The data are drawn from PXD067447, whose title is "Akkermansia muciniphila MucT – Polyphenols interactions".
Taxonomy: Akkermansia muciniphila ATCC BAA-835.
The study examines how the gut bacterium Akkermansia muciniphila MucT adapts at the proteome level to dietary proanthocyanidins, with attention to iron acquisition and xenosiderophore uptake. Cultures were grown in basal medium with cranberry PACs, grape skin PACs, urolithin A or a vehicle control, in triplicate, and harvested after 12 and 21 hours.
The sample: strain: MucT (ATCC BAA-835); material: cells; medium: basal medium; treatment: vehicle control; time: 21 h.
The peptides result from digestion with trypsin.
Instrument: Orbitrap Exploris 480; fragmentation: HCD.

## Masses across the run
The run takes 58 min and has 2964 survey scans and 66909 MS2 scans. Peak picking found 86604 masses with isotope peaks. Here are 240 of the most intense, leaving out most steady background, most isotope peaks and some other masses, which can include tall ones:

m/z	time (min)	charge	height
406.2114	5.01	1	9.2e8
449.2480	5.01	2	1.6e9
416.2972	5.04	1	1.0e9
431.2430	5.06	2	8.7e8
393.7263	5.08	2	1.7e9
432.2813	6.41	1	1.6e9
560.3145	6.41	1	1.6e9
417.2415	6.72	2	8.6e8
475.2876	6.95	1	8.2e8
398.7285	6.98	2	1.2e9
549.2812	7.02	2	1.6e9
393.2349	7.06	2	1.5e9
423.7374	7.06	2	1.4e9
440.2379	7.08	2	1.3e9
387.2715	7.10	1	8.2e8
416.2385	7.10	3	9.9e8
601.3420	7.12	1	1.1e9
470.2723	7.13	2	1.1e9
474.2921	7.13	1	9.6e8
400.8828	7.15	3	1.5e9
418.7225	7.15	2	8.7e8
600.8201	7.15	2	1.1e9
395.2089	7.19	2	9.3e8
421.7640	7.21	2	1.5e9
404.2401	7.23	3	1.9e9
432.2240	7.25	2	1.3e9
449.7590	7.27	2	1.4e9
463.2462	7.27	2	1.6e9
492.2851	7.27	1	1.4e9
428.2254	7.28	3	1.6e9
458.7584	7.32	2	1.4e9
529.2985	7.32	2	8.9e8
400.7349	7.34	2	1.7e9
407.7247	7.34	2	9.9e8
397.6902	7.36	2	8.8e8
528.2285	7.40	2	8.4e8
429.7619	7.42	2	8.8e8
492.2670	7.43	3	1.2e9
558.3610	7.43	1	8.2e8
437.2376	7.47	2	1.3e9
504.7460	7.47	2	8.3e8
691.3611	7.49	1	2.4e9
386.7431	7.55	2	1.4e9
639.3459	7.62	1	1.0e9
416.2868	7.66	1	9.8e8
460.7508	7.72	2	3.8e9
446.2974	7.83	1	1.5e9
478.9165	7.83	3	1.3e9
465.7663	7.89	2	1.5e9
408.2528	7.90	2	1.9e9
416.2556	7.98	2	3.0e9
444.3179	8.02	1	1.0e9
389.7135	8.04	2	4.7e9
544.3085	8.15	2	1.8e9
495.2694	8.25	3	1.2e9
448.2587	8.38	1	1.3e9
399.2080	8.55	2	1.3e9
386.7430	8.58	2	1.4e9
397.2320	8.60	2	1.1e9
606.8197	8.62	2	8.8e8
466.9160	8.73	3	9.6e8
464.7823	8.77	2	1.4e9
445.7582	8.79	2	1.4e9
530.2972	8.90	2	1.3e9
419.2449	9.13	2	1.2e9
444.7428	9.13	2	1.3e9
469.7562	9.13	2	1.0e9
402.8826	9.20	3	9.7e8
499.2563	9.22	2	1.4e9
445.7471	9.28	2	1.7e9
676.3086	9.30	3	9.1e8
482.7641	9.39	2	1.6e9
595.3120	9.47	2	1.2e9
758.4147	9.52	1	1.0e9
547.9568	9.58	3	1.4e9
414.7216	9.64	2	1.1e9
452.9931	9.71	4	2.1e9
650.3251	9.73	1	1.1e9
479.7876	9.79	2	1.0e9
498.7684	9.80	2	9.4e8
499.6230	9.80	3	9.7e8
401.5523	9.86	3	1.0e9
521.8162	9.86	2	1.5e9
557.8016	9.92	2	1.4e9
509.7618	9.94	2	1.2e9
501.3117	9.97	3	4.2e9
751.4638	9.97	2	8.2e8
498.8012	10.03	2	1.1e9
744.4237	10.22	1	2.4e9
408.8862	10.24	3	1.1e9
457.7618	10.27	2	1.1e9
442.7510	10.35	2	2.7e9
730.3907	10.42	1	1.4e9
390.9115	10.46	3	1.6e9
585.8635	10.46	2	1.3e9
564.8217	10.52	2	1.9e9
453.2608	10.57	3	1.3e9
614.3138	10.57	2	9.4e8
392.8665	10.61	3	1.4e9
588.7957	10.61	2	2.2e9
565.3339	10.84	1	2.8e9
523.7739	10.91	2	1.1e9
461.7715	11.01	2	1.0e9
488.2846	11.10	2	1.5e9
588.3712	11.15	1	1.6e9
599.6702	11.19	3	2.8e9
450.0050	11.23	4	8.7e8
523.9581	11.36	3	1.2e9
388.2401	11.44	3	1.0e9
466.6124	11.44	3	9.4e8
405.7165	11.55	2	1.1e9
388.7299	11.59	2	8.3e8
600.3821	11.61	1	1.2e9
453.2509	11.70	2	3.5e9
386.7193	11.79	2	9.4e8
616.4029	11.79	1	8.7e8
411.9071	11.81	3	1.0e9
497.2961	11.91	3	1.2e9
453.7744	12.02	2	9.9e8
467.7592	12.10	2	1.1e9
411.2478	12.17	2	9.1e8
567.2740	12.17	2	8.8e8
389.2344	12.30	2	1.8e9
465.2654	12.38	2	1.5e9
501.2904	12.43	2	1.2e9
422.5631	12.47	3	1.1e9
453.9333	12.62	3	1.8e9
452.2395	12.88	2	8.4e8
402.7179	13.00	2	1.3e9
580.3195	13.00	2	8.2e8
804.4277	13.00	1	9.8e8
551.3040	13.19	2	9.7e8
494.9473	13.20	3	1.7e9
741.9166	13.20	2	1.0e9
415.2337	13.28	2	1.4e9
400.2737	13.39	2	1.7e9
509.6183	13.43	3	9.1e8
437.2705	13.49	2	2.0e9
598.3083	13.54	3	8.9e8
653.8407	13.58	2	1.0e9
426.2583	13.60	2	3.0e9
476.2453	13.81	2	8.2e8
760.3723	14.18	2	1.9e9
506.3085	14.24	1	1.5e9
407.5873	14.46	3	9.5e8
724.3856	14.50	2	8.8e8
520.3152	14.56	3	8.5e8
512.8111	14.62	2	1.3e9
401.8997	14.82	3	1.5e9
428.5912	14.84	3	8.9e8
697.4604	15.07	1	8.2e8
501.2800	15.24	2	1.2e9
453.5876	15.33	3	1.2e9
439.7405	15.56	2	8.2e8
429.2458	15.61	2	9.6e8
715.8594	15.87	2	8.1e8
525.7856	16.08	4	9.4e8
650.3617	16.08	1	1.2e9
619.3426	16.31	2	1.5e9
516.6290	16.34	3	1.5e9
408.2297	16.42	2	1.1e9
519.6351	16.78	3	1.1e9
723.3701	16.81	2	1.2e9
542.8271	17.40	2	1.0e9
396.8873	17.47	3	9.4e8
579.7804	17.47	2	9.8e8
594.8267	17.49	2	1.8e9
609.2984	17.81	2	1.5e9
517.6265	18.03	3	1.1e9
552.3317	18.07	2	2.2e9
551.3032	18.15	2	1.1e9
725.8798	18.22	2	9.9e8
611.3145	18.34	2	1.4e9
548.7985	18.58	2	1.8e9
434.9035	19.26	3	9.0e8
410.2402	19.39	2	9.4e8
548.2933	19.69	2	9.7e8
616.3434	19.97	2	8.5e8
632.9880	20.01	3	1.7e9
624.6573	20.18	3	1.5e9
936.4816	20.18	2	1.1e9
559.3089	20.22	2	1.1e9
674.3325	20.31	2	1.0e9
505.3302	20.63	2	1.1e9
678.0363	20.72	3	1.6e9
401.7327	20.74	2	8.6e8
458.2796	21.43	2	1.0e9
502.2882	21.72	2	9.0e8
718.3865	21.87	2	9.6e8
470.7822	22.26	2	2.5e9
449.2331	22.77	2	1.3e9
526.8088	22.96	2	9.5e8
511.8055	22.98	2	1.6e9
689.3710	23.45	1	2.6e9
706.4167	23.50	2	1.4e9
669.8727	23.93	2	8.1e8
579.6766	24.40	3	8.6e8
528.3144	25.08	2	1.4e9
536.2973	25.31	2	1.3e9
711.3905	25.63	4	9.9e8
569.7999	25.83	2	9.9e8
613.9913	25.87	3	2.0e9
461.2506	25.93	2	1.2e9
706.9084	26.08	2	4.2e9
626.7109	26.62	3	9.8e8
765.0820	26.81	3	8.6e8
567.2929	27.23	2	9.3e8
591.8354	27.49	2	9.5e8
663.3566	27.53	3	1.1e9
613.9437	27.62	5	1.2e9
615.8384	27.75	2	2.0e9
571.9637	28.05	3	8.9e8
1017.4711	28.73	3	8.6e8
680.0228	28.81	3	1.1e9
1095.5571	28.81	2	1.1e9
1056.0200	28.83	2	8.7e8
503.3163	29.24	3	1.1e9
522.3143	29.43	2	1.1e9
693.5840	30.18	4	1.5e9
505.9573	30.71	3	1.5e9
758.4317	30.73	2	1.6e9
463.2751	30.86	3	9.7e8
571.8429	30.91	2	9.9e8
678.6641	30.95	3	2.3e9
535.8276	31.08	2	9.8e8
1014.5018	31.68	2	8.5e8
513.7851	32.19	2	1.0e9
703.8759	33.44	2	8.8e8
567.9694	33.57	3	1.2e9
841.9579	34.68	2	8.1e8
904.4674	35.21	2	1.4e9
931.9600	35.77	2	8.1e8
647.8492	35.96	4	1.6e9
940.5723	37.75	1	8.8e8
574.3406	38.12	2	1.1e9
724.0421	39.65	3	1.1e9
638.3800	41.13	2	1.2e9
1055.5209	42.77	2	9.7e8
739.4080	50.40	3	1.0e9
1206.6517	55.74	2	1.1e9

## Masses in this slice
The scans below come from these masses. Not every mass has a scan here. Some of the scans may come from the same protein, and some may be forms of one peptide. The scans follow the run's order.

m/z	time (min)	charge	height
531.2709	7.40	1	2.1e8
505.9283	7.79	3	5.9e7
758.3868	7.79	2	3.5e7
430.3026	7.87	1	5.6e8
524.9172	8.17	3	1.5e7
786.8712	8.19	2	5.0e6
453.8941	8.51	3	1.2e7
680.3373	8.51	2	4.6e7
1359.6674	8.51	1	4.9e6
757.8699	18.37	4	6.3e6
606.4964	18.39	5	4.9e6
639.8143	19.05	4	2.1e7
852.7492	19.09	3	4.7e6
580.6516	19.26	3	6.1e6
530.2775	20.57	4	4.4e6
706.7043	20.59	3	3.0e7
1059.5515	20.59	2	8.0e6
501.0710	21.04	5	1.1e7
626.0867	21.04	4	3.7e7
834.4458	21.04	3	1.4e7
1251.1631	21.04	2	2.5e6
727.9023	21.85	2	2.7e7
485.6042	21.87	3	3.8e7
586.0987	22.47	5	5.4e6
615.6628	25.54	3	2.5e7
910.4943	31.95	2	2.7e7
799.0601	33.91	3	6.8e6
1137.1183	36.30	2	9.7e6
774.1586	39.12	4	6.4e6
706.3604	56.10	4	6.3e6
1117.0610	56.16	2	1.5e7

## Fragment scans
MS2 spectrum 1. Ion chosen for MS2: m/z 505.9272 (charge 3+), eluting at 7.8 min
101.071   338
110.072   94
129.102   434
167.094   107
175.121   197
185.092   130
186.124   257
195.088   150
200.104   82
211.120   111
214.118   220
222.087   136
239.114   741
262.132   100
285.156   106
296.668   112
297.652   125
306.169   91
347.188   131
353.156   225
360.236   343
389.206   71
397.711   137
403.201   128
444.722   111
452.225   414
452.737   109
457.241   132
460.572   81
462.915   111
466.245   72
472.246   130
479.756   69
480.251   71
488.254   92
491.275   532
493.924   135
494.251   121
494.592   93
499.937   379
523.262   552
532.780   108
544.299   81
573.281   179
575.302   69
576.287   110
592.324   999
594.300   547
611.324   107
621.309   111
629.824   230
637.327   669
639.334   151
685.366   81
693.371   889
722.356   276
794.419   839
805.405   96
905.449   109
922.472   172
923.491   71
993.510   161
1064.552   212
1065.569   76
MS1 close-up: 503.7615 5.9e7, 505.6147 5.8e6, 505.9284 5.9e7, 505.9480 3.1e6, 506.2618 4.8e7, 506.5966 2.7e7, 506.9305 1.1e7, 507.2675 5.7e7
Possible peptides:
* THNVAAQTTTMGKR | high, 99%
Interpreted peaks: 101.07 immonium Q | 110.07 immonium H | 175.12 y1 | 186.12 int. GK | 200.10 int. AQ | 211.12 a2 | 214.12 int. NV | 239.11 b2 | 262.13 b5^2 | 285.16 int. NVA | 296.67 y5^2 | 297.65 b6^2 | 347.19 y6^2 | 353.16 b3 | 360.24 y3 | 397.71 y7^2 | 403.20 b8-H2O^2 | 452.23 b4 | 452.74 y8-H2O^2 | 472.25 y13^3 | 488.25 y9-H2O^2 | 491.28 y4 | 523.26 b5 | 532.78 y10^2 | 575.30 y5-NH3 | 576.29 b6-H2O | 592.32 y5 | 594.30 b6 | 639.33 y12^2 | 693.37 y6 | 722.36 b7 | 794.42 y7 | 905.45 y8-NH3 | 922.47 y8 | 993.51 y9 | 1064.55 y10

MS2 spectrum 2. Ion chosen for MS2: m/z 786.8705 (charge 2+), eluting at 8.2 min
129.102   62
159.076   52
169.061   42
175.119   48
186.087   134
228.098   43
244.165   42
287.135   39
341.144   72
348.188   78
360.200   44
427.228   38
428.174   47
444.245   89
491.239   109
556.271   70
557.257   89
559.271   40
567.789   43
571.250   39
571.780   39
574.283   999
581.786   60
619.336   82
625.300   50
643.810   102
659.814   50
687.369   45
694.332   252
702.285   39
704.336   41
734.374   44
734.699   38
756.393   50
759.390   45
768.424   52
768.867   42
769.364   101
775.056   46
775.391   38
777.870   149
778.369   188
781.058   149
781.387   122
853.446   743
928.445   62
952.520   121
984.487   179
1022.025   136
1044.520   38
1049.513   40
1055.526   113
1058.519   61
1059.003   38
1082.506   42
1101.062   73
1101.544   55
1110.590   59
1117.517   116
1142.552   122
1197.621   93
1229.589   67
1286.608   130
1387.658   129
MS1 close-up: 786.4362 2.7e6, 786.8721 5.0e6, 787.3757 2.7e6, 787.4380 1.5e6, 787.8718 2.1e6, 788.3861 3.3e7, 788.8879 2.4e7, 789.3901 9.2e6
Possible peptides:
* GQTGSSAMPHKMNAR | high, 99%
Interpreted peaks: 159.08 int. TG | 169.06 b2-NH3 | 175.12 y1 | 186.09 b2 | 287.14 b3 | 360.20 y3 | 427.23 y7^2 | 491.24 y4 | 571.25 b7-H2O | 571.78 y10^2 | 619.34 y5 | 643.81 y12^2 | 694.33 y13^2 | 702.29 b8-H2O | 756.39 y6 | 777.87 parent-H2O^2 | 778.37 parent-H2O^2 13C | 853.45 y7 | 984.49 y8 | 1055.53 y9 | 1082.51 b11 | 1142.55 y10 | 1229.59 y11 | 1286.61 y12 | 1387.66 y13

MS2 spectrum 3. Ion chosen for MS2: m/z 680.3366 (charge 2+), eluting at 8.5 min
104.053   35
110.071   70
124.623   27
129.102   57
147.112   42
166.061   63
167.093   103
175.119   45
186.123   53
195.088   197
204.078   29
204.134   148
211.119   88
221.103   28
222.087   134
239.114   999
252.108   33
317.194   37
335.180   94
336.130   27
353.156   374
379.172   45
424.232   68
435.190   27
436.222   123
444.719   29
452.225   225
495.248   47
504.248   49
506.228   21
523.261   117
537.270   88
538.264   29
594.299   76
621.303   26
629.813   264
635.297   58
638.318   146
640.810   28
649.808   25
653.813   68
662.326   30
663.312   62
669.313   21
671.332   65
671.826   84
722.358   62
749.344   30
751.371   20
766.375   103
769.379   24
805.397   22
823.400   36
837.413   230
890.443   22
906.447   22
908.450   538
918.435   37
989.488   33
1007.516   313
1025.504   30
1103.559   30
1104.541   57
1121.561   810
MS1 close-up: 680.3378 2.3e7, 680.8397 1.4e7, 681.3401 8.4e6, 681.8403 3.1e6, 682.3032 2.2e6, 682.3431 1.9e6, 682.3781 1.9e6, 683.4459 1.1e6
Relative to scan 1, the neutral mass is about 156.10 Da lighter. Recurring here: scan 1's b2, b3, b4, b5, b6 and b7. Moved by the same mass: scan 1's y3 to 204.13 (y2 here), y5 to 436.22 (y4 here), y6 to 537.27 (y5 here), y7 to 638.32 (y6 here), y8 to 766.38 (y7 here).
Possible peptides:
* THNVAAQTTTMGK | high, 99%
Interpreted peaks: 104.05 immonium M | 110.07 immonium H | 129.10 y1-H2O | 147.11 y1 | 186.12 y2-H2O | 204.13 y2 | 211.12 a2 | 221.10 b2-H2O | 239.11 b2 | 252.11 int. HN | 336.13 b3-NH3 | 353.16 b3 | 424.23 a4 | 435.19 int. TTTM | 436.22 y4 | 452.23 b4 | 504.25 b10-H2O^2 | 523.26 b5 | 537.27 y5 | 594.30 b6 | 629.81 y12^2 | 638.32 y6 | 671.33 parent-H2O^2 | 671.83 parent-NH3^2 | 722.36 b7 | 749.34 y7-NH3 | 766.38 y7 | 805.40 b8-H2O | 823.40 b8 | 837.41 y8 | 890.44 y9-H2O | 906.45 b9-H2O | 908.45 y9 | 1007.52 y10 | 1025.50 b10 | 1103.56 y11-H2O | 1104.54 y11-NH3 | 1121.56 y11

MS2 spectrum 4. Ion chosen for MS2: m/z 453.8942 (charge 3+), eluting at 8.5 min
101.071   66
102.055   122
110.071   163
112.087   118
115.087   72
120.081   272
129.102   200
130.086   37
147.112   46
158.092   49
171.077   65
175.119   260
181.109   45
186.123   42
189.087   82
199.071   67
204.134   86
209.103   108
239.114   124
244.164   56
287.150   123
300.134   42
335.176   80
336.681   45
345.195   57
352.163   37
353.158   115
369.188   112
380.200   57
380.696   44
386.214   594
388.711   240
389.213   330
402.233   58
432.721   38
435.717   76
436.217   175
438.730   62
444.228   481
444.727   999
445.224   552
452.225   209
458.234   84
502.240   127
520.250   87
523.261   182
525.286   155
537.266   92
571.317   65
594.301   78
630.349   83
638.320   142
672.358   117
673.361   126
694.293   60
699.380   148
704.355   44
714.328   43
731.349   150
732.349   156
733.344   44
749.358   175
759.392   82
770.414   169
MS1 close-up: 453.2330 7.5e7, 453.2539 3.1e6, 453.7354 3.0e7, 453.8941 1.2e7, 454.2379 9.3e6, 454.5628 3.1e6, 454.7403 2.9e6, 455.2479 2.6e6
Same neutral mass as scan 3, in a different charge state and at about the same time. Shared peaks include that scan's b4, b5, b6, y1, y2, y4, y5 and y6.
Possible peptides:
* THNVAAQTTTMGK | high, 99%
Interpreted peaks: 101.07 immonium Q | 110.07 immonium H | 129.10 y1-H2O | 130.09 y1-NH3 | 147.11 y1 | 186.12 y2-H2O | 204.13 y2 | 239.11 b2 | 335.18 y3 | 353.16 b3 | 436.22 y4 | 452.23 b4 | 520.25 y5-NH3 | 523.26 b5 | 537.27 y5 | 594.30 b6 | 638.32 y6 | 704.36 b7-H2O | 749.36 y7-NH3

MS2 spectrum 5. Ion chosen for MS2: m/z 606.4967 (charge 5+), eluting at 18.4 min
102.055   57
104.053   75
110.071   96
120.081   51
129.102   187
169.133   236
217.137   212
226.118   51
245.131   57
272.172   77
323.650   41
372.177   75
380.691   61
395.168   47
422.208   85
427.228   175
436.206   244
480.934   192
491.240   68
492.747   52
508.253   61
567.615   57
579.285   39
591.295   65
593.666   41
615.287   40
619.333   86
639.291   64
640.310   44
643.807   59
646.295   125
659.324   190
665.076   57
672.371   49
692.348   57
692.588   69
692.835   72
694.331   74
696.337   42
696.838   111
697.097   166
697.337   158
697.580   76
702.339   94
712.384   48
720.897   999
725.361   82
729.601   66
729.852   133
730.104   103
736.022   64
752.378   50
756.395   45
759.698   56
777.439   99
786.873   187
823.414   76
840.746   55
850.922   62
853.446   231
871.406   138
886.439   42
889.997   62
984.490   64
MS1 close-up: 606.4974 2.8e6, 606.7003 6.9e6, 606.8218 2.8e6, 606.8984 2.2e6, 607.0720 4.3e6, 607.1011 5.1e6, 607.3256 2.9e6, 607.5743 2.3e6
Compared with scan 2, this peptide measures about 1455.72 Da heavier. Recurring here: that scan's y4, y5, y6, y7, y7^2, y8, y12^2 and y13^2.
Possible peptides:
* LMAGHELATEGFAKGQTGSSAMPHKMNAR | high, 99%
Interpreted peaks: 102.06 immonium E | 104.05 immonium M | 110.07 immonium H | 120.08 immonium F | 217.14 a2 | 245.13 b2 | 395.17 int. AGHE | 427.23 y7^2 | 491.24 y4 | 492.75 y8^2 | 567.62 y16^3 | 591.30 y17^3 | 619.33 y5 | 639.29 b6 | 643.81 y12^2 | 659.32 y19^3 | 694.33 y13^2 | 702.34 y20^3 | 736.02 y21^3 | 752.38 b7 | 756.40 y6 | 759.70 y22^3 | 786.87 y15^2 | 823.41 b8 | 850.92 y16^2 | 853.45 y7 | 886.44 y17^2 | 984.49 y8

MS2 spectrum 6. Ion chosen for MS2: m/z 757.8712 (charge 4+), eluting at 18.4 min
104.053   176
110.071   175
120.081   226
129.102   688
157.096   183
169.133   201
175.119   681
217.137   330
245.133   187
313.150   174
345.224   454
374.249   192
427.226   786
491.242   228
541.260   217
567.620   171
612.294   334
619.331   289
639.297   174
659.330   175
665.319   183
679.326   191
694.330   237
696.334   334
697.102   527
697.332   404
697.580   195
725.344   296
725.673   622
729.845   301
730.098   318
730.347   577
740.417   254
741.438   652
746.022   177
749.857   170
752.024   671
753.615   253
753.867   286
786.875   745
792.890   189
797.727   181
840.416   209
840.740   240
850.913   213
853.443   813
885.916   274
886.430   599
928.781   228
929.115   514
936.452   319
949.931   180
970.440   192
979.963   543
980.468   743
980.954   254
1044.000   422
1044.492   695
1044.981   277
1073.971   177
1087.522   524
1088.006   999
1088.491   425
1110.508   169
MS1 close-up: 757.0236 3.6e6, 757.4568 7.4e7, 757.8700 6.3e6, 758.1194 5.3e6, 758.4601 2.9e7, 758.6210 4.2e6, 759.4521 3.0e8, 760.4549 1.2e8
Same neutral mass as scan 5, in a different charge state and at about the same time. The peaks in common include scan 5's y7, y7^2, y13^2, y15^2, y16^2, y16^3, y17^2 and y19^3.
Possible peptides:
* LMAGHELATEGFAKGQTGSSAMPHKMNAR | fairly high, 90%
Interpreted peaks: 104.05 immonium M | 110.07 immonium H | 120.08 immonium F | 175.12 y1 | 217.14 a2 | 245.13 b2 | 427.23 y7^2 | 491.24 y4 | 567.62 y16^3 | 619.33 y5 | 639.30 b6 | 659.33 y19^3 | 694.33 y13^2 | 749.86 y14-NH3^2 | 753.62 parent-NH3^4 | 753.87 parent-NH3^4 13C | 786.88 y15^2 | 840.42 y24^3 | 850.91 y16^2 | 853.44 y7 | 886.43 y17^2 | 928.78 y27^3 | 929.12 y27^3 13C | 979.96 y19-NH3^2 | 980.47 y19-NH3^2 13C | 1044.00 y20-H2O^2 | 1044.49 y20-NH3^2 | 1088.49 b22^2 | 1110.51 b11

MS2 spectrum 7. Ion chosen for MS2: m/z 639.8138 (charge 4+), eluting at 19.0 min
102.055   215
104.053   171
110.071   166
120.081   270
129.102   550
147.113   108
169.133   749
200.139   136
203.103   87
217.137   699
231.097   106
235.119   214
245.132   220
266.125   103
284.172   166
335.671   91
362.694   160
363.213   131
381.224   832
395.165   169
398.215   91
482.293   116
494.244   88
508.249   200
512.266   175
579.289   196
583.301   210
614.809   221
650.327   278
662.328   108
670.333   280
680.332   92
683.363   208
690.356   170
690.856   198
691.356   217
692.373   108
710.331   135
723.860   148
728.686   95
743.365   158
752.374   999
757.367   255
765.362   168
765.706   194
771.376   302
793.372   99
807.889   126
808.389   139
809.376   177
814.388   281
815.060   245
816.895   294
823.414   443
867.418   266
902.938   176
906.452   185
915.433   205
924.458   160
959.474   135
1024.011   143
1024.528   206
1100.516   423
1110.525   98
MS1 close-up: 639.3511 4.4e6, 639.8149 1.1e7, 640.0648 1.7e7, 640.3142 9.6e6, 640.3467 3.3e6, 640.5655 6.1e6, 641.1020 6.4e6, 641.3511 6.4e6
Compared with scan 5, the neutral mass is about 472.22 Da lighter. The peaks in common include scan 5's b2, b7 and b8. Shifted by that mass, divided by the ion's charge: that scan's y5 to 147.11 (y1 here), y6 to 284.17 (y2 here), y7 to 381.22 (y3 here), y8 to 512.27 (y4 here), y16^2 to 614.81 (y12^2 here).
Possible peptides:
* LMAGHELATEGFAKGQTGSSAMPHK | high, 99%
Interpreted peaks: 102.06 immonium E | 104.05 immonium M | 110.07 immonium H | 120.08 immonium F | 129.10 y1-H2O | 147.11 y1 | 200.14 int. AK | 203.10 int. TE-CO | 217.14 a2 | 231.10 int. TE | 235.12 int. PH | 245.13 b2 | 266.13 int. AGH | 284.17 y2 | 335.67 y6^2 | 363.21 y3-H2O | 381.22 y3 | 395.17 int. AGHE | 512.27 y4 | 583.30 y5 | 614.81 y12^2 | 650.33 y13^2 | 670.33 y6 | 723.86 y14^2 | 728.69 y21^3 | 743.37 y15-H2O^2 | 752.37 b7 | 757.37 y7 | 771.38 y23^3 | 807.89 y16-H2O^2 | 808.39 y16-H2O^2 13C | 814.39 y8 | 815.06 y24^3 | 816.90 y16^2 | 823.41 b8 | 867.42 y17^2 | 902.94 y18^2 | 906.45 b9-H2O | 915.43 y9 | 924.46 b9 | 959.47 y19^2 | 1100.52 y11 | 1110.53 b11

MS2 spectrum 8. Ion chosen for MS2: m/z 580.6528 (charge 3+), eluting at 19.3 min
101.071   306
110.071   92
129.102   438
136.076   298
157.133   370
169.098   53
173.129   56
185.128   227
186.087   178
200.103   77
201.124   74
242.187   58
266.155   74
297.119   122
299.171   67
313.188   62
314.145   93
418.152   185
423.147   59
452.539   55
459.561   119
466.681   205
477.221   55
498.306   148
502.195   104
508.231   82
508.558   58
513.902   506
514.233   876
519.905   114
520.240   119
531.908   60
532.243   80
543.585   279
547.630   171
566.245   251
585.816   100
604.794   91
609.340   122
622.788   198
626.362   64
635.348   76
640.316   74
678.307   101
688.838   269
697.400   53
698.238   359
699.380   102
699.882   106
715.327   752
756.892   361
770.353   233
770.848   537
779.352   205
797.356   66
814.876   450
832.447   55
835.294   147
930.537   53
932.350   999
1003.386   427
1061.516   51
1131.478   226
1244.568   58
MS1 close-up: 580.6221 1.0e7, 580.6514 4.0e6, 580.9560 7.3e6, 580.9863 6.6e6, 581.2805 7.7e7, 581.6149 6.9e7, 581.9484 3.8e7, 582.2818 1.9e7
Possible peptides:
* VKDQVNLPSIDARER | fairly high, 90%
Interpreted peaks: 101.07 immonium Q | 266.16 y4^2 | 547.63 y14^3 | 585.82 y10^2 | 635.35 y11^2 | 699.38 y12^2 | 699.88 y12^2 13C | 756.89 y13^2

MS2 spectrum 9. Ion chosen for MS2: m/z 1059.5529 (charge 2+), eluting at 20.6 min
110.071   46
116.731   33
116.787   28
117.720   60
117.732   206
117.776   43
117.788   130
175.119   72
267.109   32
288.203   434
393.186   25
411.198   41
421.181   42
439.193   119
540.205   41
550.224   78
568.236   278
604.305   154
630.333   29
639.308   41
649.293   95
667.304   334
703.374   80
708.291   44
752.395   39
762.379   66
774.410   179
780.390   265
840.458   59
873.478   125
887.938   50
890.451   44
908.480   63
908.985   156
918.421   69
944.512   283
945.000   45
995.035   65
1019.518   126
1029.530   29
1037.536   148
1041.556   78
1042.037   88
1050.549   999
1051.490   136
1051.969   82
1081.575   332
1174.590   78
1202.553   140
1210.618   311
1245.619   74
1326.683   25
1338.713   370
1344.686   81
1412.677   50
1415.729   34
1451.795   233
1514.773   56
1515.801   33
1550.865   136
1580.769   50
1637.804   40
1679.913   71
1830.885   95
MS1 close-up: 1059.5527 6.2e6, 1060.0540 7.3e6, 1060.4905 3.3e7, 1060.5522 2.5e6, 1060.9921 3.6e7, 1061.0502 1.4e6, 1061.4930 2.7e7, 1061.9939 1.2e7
Possible peptides:
* ETAHEVIKEHAVAVSNDLR | high, 99%
Interpreted peaks: 110.07 immonium H | 175.12 y1 | 267.11 int. HE | 288.20 y2 | 411.20 a4 | 421.18 b4-H2O | 439.19 b4 | 550.22 b5-H2O | 568.24 b5 | 604.31 y5 | 639.31 a6 | 649.29 b6-H2O | 667.30 b6 | 703.37 y6 | 752.40 a7 | 762.38 b7-H2O | 774.41 y7 | 780.39 b7 | 840.46 y15^2 | 873.48 y8 | 908.48 b8 | 908.99 y16^2 | 944.51 y9 | 995.04 y18^2 | 1019.52 b9-H2O | 1050.55 parent-H2O^2 | 1081.58 y10 | 1174.59 b10 | 1210.62 y11 | 1245.62 b11 | 1326.68 b12-H2O | 1338.71 y12 | 1344.69 b12 | 1415.73 b13 | 1451.80 y13 | 1550.87 y14 | 1679.91 y15 | 1830.89 b17

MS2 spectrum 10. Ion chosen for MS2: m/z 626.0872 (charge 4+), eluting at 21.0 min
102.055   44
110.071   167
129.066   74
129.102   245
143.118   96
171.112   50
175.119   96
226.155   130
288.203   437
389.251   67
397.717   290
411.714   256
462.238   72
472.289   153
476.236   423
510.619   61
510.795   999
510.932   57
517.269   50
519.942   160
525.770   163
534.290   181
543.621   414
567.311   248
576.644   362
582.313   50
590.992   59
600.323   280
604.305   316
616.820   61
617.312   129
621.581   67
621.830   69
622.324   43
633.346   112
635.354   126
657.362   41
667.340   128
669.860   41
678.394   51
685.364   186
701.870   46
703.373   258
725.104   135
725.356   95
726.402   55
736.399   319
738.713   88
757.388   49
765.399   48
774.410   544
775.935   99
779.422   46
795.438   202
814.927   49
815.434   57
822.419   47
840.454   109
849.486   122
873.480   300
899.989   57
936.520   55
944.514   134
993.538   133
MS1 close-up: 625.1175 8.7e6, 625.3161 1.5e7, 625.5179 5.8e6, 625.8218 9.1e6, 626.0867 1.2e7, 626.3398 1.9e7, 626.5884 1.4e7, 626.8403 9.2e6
Compared with scan 9, the neutral mass is about 383.23 Da heavier. Shared peaks include that scan's y1, y2, y5, y6, y7, y8, y9 and y15^2. Shifted by that mass: scan 9's b4 to 822.42 (b8 here).
Possible peptides:
* GIGRETAHEVIKEHAVAVSNDLR | high, 99%
Interpreted peaks: 102.06 immonium E | 110.07 immonium H | 143.12 a2 | 171.11 b2 | 175.12 y1 | 288.20 y2 | 411.71 b8^2 | 476.24 b9^2 | 517.27 y4 | 519.94 b14^3 | 525.77 b10^2 | 543.62 b15^3 | 576.64 b16^3 | 582.31 b11^2 | 600.32 b17^3 | 604.31 y5 | 621.58 parent-H2O^4 | 621.83 parent-NH3^4 | 633.35 b18^3 | 669.86 y12^2 | 685.36 b7 | 701.87 b13-H2O^2 | 703.37 y6 | 726.40 y13^2 | 738.71 b21^3 | 757.39 y7-NH3 | 774.41 y7 | 775.94 y14^2 | 814.93 b15^2 | 815.43 y22^3 | 822.42 b8 | 840.45 y15^2 | 873.48 y8 | 899.99 b17^2 | 944.51 y9

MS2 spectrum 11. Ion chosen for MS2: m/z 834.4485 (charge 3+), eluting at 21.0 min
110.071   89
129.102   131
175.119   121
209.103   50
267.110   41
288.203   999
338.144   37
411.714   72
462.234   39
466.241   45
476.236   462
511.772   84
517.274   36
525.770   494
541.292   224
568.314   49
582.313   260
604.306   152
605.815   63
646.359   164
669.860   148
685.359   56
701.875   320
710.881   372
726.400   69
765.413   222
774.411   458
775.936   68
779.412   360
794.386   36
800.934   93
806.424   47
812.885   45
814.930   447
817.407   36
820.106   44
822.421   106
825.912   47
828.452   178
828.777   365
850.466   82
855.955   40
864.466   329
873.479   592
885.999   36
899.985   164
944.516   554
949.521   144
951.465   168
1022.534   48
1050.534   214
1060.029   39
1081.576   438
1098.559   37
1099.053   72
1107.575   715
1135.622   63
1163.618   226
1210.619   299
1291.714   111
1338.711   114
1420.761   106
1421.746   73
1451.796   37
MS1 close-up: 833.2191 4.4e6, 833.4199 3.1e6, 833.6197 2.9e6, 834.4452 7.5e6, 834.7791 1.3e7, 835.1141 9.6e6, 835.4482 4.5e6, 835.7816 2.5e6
Same neutral mass as scan 10, in a different charge state and at about the same time. Shared peaks include scan 10's y4, y5, y7, y8, y9, y12^2, y13^2 and y14^2.
Possible peptides:
* GIGRETAHEVIKEHAVAVSNDLR | high, 99%
Interpreted peaks: 110.07 immonium H | 175.12 y1 | 209.10 int. AH | 267.11 int. HE | 288.20 y2 | 338.14 int. AHE | 411.71 b8^2 | 466.24 int. KEHA | 476.24 b9^2 | 517.27 y4 | 525.77 b10^2 | 541.29 y10^2 | 582.31 b11^2 | 604.31 y5 | 605.82 y11^2 | 646.36 b12^2 | 669.86 y12^2 | 685.36 b7 | 701.88 b13-H2O^2 | 710.88 b13^2 | 726.40 y13^2 | 774.41 y7 | 775.94 y14^2 | 779.41 b14^2 | 806.42 b15-NH3^2 | 814.93 b15^2 | 822.42 b8 | 828.78 parent-NH3^3 | 855.96 b16-NH3^2 | 864.47 b16^2 | 873.48 y8 | 899.99 b17^2 | 944.52 y9 | 949.52 b18^2 | 951.47 b9 | 1022.53 a10 | 1050.53 b10 | 1081.58 y10 | 1098.56 b21-H2O^2 | 1099.05 b21-NH3^2 | 1107.58 b21^2 | 1135.62 a11 | 1163.62 b11 | 1210.62 y11 | 1291.71 b12 | 1338.71 y12 | 1420.76 b13 | 1451.80 y13

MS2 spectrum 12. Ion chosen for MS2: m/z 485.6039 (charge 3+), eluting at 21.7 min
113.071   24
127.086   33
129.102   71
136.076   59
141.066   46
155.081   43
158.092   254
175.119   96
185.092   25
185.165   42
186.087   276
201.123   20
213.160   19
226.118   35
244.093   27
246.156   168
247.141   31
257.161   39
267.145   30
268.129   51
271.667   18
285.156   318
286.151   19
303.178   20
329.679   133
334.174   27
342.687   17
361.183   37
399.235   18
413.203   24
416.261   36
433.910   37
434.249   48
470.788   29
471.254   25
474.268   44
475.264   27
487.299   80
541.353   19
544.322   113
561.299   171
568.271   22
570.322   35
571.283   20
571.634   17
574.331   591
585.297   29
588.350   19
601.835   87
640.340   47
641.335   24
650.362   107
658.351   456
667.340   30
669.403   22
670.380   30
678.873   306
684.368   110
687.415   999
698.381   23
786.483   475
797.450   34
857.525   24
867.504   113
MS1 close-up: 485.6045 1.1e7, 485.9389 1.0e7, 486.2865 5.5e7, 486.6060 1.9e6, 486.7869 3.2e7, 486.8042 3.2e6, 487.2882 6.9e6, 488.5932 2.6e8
Possible peptides:
* VKDQVNLPSIDAR | high, 99%
Interpreted peaks: 158.09 y1-NH3 | 175.12 y1 | 246.16 y2 | 329.68 y6^2 | 334.17 b6-NH3^2 | 342.69 b6^2 | 361.18 y3 | 413.20 int. PSID | 471.25 b4 | 474.27 y4 | 561.30 y5 | 570.32 b5 | 640.34 y6-H2O | 658.35 y6 | 667.34 b6-NH3 | 684.37 b6 | 797.45 b7
Probably mixed in: NAVISALQR/2 at m/z 486.29, with 186.09 b2 | 285.16 b3 | 303.18 y2 | 416.26 y3 | 487.30 y4 | 574.33 y5 | 687.42 y6 | 786.48 y7 | 857.53 y8

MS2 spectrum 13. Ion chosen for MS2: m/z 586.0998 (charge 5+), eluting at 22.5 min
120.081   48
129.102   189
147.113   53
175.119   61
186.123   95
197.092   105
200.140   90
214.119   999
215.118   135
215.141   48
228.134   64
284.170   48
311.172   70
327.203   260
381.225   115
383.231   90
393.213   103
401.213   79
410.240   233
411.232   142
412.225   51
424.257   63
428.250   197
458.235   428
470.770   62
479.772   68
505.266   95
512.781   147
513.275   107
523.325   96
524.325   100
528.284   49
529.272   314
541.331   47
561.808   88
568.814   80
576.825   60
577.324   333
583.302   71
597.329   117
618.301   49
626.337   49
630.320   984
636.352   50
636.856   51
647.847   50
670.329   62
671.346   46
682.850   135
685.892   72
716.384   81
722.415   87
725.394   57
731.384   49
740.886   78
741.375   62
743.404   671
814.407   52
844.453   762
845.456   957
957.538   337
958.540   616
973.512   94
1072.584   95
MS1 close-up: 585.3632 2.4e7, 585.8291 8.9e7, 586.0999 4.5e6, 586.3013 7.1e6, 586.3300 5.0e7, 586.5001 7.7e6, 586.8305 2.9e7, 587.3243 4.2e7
Compared with scan 7, this peptide measures about 370.24 Da heavier. Recurring here: scan 7's y1, y2, y3, y5 and y6.
Possible peptides:
* TLRLMAGHELATEGFAKGQTGSSAMPHK | fairly high, 90%
Interpreted peaks: 120.08 immonium F | 129.10 y1-H2O | 147.11 y1 | 186.12 b3^2 | 215.14 b2 | 284.17 y2 | 381.23 y3 | 505.27 b9^2 | 561.81 b10^2 | 583.30 y5 | 597.33 b11^2 | 647.85 b12^2 | 670.33 y6 | 671.35 b19^3 | 740.89 b14^2 | 814.41 b15^2
Probably mixed in: VNLTITAGPER/2 at m/z 585.83, with 175.12 y1 | 214.12 b2 | 327.20 b3 | 401.21 y3 | 428.25 b4 | 458.24 y4 | 529.27 y5 | 541.33 b5 | 630.32 y6 | 743.40 y7 | 844.45 y8 | 957.54 y9

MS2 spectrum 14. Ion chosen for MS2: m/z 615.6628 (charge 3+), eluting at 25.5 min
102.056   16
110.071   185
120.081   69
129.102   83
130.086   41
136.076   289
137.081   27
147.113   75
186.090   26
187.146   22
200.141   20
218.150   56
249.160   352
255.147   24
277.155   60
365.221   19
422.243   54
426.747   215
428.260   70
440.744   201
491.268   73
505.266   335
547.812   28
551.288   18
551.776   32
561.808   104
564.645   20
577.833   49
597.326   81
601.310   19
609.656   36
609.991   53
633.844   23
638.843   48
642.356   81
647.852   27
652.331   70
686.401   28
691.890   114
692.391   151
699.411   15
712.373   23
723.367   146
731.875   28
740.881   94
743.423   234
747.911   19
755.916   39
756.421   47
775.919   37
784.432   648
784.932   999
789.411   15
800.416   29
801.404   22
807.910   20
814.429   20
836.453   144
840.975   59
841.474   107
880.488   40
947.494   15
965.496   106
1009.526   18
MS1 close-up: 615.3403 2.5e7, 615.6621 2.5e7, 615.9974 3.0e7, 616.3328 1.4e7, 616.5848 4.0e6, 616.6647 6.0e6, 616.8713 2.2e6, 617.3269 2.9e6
Relative to scan 13, this peptide measures about 1081.50 Da lighter. Shared peaks include scan 13's b9^2, b10^2, b11^2, b12^2, b14^2 and y1.
Possible peptides:
* TLRLMAGHELATEGFAK | high, 99%
Interpreted peaks: 102.06 immonium E | 110.07 immonium H | 120.08 immonium F | 129.10 y1-H2O | 130.09 y1-NH3 | 147.11 y1 | 187.15 a2 | 200.14 y2-H2O | 218.15 y2 | 365.22 y3 | 422.24 y4 | 440.74 b8^2 | 505.27 b9^2 | 551.29 y5 | 551.78 y10^2 | 561.81 b10^2 | 597.33 b11^2 | 609.66 parent-H2O^3 | 609.99 parent-NH3^3 | 638.84 b12-H2O^2 | 647.85 b12^2 | 652.33 y6 | 686.40 b6 | 712.37 b13^2 | 723.37 y7 | 731.88 b14-H2O^2 | 740.88 b14^2 | 743.42 b7 | 836.45 y8 | 880.49 b8 | 947.49 y9-H2O | 965.50 y9 | 1009.53 b9

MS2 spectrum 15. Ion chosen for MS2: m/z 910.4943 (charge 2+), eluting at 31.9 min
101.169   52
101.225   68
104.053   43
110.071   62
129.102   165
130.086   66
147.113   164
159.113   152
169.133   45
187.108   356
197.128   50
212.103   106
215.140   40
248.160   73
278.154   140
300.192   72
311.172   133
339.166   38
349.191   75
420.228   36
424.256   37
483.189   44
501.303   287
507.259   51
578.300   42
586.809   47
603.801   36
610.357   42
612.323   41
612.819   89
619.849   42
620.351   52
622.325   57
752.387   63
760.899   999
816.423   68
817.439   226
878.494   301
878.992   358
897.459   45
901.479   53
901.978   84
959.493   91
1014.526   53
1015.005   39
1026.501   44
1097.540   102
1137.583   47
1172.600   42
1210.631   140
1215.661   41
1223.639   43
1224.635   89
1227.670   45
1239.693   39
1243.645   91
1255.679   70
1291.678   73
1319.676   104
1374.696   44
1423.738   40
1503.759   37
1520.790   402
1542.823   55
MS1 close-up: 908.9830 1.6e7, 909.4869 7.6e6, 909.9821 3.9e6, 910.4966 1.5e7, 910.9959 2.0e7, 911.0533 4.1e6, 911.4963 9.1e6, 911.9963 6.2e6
Possible peptides:
* SVIPNVLAERYASAAMK | high, 99%
Interpreted peaks: 104.05 immonium M | 129.10 y1-H2O | 130.09 y1-NH3 | 147.11 y1 | 159.11 a2 | 187.11 b2 | 212.10 int. PN | 278.15 y2 | 300.19 b3 | 311.17 int. PNV | 349.19 y3 | 420.23 y4 | 424.26 int. VIPN | 507.26 y5 | 578.30 y6 | 610.36 b6 | 752.39 y14-NH3^2 | 760.90 y14^2 | 817.44 y15^2 | 897.46 y8 | 901.48 parent-H2O^2 | 901.98 parent-NH3^2 | 1026.50 y9 | 1097.54 y10 | 1210.63 y11 | 1291.68 y12-H2O | 1423.74 y13 | 1503.76 y14-NH3 | 1520.79 y14 | 1542.82 b15

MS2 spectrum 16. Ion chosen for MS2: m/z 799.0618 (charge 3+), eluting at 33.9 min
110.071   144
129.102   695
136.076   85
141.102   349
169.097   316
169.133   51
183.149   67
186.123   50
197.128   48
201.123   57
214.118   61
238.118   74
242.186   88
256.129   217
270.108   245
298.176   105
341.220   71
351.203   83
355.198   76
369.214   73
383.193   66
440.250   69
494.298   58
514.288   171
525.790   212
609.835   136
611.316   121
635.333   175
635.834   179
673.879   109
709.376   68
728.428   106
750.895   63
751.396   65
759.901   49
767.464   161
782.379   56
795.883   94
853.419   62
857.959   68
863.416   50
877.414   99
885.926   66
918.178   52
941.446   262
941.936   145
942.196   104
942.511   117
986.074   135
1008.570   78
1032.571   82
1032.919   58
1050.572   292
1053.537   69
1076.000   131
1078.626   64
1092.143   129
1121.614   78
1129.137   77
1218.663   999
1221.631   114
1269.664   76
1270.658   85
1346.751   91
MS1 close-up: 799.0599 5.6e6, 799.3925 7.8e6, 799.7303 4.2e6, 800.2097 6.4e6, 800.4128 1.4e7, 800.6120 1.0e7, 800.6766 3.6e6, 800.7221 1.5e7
Possible peptides:
* SMVKEVTDRFPDGAGYQPGDIL | low, 60%
* something unlisted | low, 40%
Interpreted peaks: 136.08 immonium Y | 514.29 y5 | 795.88 b15^2 | 877.41 b16^2 | 941.45 b17^2 | 1076.00 b20^2

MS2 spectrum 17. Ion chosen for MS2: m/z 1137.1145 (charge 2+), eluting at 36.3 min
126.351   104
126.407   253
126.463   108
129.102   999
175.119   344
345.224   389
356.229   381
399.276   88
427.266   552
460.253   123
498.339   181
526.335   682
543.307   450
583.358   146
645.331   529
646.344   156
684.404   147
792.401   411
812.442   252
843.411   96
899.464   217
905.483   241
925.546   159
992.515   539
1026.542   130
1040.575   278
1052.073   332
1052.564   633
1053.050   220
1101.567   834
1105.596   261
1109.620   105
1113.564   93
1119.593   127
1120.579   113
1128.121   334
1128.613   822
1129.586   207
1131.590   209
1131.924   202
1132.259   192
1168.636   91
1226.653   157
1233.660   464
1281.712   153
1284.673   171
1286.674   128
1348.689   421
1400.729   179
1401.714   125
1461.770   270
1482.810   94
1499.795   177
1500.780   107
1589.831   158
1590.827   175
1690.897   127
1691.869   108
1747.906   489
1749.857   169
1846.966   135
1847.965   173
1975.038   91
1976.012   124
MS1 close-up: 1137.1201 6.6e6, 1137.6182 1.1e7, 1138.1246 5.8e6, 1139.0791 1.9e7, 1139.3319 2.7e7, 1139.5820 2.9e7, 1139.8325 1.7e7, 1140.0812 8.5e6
Possible peptides:
* GLKGAVGTQLDQLSLFGQDAVR | high, 99%
Interpreted peaks: 175.12 y1 | 345.22 y3 | 356.23 b4 | 427.27 b5 | 460.25 y4 | 498.34 a6 | 526.34 b6 | 583.36 b7 | 645.33 y6 | 684.40 b8 | 792.40 y7 | 905.48 y8 | 925.55 b10 | 992.52 y9 | 1040.58 b11 | 1052.07 y20^2 | 1105.60 y10 | 1128.12 parent-H2O^2 | 1128.61 parent-NH3^2 | 1168.64 b12 | 1233.66 y11 | 1281.71 b13 | 1348.69 y12 | 1461.77 y13 | 1589.83 y14 | 1590.83 y14 13C | 1747.91 y16 | 1846.97 y17 | 1847.97 y17 13C | 1975.04 y19

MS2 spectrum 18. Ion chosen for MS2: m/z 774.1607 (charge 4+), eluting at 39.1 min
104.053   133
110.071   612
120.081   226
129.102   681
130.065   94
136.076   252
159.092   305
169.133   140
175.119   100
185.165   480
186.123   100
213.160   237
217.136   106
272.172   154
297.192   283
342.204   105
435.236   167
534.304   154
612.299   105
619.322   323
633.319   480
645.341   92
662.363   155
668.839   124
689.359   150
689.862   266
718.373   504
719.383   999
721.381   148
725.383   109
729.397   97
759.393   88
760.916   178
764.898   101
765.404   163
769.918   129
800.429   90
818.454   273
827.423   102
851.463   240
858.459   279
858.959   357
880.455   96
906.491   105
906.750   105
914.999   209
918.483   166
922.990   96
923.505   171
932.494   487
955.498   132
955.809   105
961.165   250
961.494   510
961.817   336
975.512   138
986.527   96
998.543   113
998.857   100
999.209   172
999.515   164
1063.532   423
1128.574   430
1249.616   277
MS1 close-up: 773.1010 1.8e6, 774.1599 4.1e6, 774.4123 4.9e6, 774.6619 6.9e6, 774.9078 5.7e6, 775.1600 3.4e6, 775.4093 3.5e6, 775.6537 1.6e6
Possible peptides:
* VLELEDRVCAHLGIPAKWMNVGQVYPR | high, 99%
Interpreted peaks: 104.05 immonium M | 110.07 immonium H | 136.08 immonium Y | 159.09 immonium W | 175.12 y1 | 185.17 a2 | 213.16 b2 | 272.17 y2 | 297.19 int. PAK | 342.20 b3 | 435.24 y3 | 534.30 y4 | 633.32 b11^2 | 645.34 y5-NH3 | 662.36 y5 | 689.36 y11^2 | 689.86 b12^2 | 718.37 b13^2 | 719.38 y6 | 721.38 b19^3 | 759.39 b20^3 | 764.90 y13-NH3^2 | 765.40 y13-NH3^2 13C | 818.45 y7 | 858.46 y15^2 | 858.96 b16^2 | 880.46 y23^3 | 906.49 y16-NH3^2 | 915.00 y16^2 | 932.49 y8 | 961.17 y25^3 | 961.49 y25^3 13C | 998.86 y26^3 | 1063.53 y9 | 1128.57 b10 | 1249.62 y10

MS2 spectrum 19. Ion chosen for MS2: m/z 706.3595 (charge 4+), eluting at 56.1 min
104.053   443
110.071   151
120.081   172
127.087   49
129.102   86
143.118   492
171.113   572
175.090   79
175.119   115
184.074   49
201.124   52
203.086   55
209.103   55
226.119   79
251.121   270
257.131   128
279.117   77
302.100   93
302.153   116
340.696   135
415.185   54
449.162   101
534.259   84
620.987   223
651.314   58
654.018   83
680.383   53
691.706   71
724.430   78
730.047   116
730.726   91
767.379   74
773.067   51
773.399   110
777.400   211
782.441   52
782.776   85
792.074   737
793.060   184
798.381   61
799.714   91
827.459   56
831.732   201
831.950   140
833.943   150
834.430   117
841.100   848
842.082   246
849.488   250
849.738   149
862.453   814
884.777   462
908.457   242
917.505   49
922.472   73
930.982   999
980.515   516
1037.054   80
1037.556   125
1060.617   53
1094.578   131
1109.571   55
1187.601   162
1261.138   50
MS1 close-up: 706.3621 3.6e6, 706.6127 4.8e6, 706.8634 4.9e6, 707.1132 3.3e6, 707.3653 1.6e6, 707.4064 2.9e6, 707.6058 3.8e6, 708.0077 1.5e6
Possible peptides:
* VAMFGEDIVHGLGAWISLMDRYSVR | high, 99%
Interpreted peaks: 104.05 immonium M | 110.07 immonium H | 120.08 immonium F | 143.12 a2 | 171.11 b2 | 175.09 int. AM-CO | 175.12 y1 | 201.12 int. IS | 203.09 int. AM | 251.12 int. MF-CO | 279.12 int. MF | 302.10 int. GED | 302.15 b3 | 340.70 y5^2 | 415.19 int. GEDI | 620.99 y16^3 | 654.02 y17^3 | 680.38 y5 | 691.71 y18^3 | 730.05 y19^3 | 773.07 y20^3 | 773.40 y20^3 13C | 777.40 y13^2 | 792.07 y21^3 | 833.94 y14^2 | 841.10 y22^3 | 862.45 y15^2 | 884.78 y23^3 | 908.46 y24^3 | 922.47 y16-NH3^2 | 930.98 y16^2 | 980.52 y17^2 | 1037.05 y18^2 | 1037.56 y18^2 13C | 1094.58 y19^2 | 1187.60 y21^2 | 1261.14 y22^2

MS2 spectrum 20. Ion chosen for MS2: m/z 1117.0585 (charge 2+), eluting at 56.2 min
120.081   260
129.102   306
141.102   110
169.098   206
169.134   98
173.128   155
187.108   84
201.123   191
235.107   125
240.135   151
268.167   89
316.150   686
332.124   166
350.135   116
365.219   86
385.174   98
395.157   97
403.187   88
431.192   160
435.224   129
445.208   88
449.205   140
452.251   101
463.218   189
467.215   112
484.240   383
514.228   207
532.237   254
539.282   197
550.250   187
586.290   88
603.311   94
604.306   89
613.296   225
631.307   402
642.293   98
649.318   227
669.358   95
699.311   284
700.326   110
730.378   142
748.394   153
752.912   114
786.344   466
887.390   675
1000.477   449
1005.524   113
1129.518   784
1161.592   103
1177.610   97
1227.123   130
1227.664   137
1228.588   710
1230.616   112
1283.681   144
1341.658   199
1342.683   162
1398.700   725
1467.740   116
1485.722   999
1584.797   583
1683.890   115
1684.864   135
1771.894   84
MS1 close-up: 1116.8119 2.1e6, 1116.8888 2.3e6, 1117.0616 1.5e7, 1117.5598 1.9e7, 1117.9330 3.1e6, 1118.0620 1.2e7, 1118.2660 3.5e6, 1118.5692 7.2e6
Possible peptides:
* SLDFSVVSGLVELTSGCSSFAK | high, 99%
Interpreted peaks: 120.08 immonium F | 129.10 y1-H2O | 169.10 int. SV-H2O | 173.13 a2 | 187.11 int. SV | 201.12 b2 | 235.11 int. FS | 316.15 b3 | 332.12 int. DFS-H2O | 350.14 int. DFS | 365.22 y3 | 435.22 y4-NH3 | 445.21 b4-H2O | 449.21 int. DFSV | 452.25 y4 | 463.22 b4 | 532.24 b5-H2O | 539.28 y5 | 550.25 b5 | 631.31 b6-H2O | 642.29 y6 | 649.32 b6 | 699.31 y7 | 730.38 b7-H2O | 748.39 b7 | 786.34 y8 | 887.39 y9 | 1000.48 y10 | 1005.52 b10 | 1129.52 y11 | 1228.59 y12 | 1398.70 y14 | 1485.72 y15 | 1584.80 y16

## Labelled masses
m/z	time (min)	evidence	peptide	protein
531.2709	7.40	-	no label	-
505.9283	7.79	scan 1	THNVAAQTTTMGKR	Adenylosuccinate lyase (B2UNN8)
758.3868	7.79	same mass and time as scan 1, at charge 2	THNVAAQTTTMGKR	Adenylosuccinate lyase (B2UNN8)
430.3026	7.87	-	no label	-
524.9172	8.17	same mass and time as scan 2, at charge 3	GQTGSSAMPHKMNAR	Adenylosuccinate lyase (B2UNN8)
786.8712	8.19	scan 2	GQTGSSAMPHKMNAR	Adenylosuccinate lyase (B2UNN8)
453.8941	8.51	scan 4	THNVAAQTTTMGK	Adenylosuccinate lyase (B2UNN8)
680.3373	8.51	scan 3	THNVAAQTTTMGK	Adenylosuccinate lyase (B2UNN8)
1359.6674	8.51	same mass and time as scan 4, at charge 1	THNVAAQTTTMGK	Adenylosuccinate lyase (B2UNN8)
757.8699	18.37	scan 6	LMAGHELATEGFAKGQTGSSAMPHKMNAR	Adenylosuccinate lyase (B2UNN8)
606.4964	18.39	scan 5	LMAGHELATEGFAKGQTGSSAMPHKMNAR	Adenylosuccinate lyase (B2UNN8)
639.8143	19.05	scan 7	LMAGHELATEGFAKGQTGSSAMPHK	Adenylosuccinate lyase (B2UNN8)
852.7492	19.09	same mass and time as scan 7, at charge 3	LMAGHELATEGFAKGQTGSSAMPHK	Adenylosuccinate lyase (B2UNN8)
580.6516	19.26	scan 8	VKDQVNLPSIDARER	Adenylosuccinate lyase (B2UNN8)
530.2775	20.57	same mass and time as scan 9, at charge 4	ETAHEVIKEHAVAVSNDLR	Adenylosuccinate lyase (B2UNN8)
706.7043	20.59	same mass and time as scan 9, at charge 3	ETAHEVIKEHAVAVSNDLR	Adenylosuccinate lyase (B2UNN8)
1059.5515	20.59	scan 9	ETAHEVIKEHAVAVSNDLR	Adenylosuccinate lyase (B2UNN8)
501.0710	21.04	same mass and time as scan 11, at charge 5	GIGRETAHEVIKEHAVAVSNDLR	Adenylosuccinate lyase (B2UNN8)
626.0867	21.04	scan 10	GIGRETAHEVIKEHAVAVSNDLR	Adenylosuccinate lyase (B2UNN8)
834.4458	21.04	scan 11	GIGRETAHEVIKEHAVAVSNDLR	Adenylosuccinate lyase (B2UNN8)
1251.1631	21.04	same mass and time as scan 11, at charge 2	GIGRETAHEVIKEHAVAVSNDLR	Adenylosuccinate lyase (B2UNN8)
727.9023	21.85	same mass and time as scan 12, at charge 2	VKDQVNLPSIDAR	Adenylosuccinate lyase (B2UNN8)
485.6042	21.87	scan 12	VKDQVNLPSIDAR	Adenylosuccinate lyase (B2UNN8)
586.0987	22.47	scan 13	TLRLMAGHELATEGFAKGQTGSSAMPHK	Adenylosuccinate lyase (B2UNN8)
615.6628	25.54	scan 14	TLRLMAGHELATEGFAK	Adenylosuccinate lyase (B2UNN8)
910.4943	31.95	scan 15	SVIPNVLAERYASAAMK	Adenylosuccinate lyase (B2UNN8)
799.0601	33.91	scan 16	SMVKEVTDRFPDGAGYQPGDIL (uncertain)	Adenylosuccinate lyase (B2UNN8), if the peptide is right
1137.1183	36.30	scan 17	GLKGAVGTQLDQLSLFGQDAVR	Adenylosuccinate lyase (B2UNN8)
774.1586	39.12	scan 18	VLELEDRVCAHLGIPAKWMNVGQVYPR	Adenylosuccinate lyase (B2UNN8)
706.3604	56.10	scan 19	VAMFGEDIVHGLGAWISLMDRYSVR	Adenylosuccinate lyase (B2UNN8)
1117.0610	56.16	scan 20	SLDFSVVSGLVELTSGCSSFAK	Adenylosuccinate lyase (B2UNN8)

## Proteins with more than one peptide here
- Scans 1, 2, 3, 4, 5, 6, 7, 8, 9, 10, 11, 12, 13, 14, 15, 17, 18, 19 and 20: 16 peptides of Adenylosuccinate lyase (Amuc_1941, B2UNN8). These scans cover residues 2-18, 59-73, 147-288 and 382-404 of its 474 residues. Scan 16 may belong here too.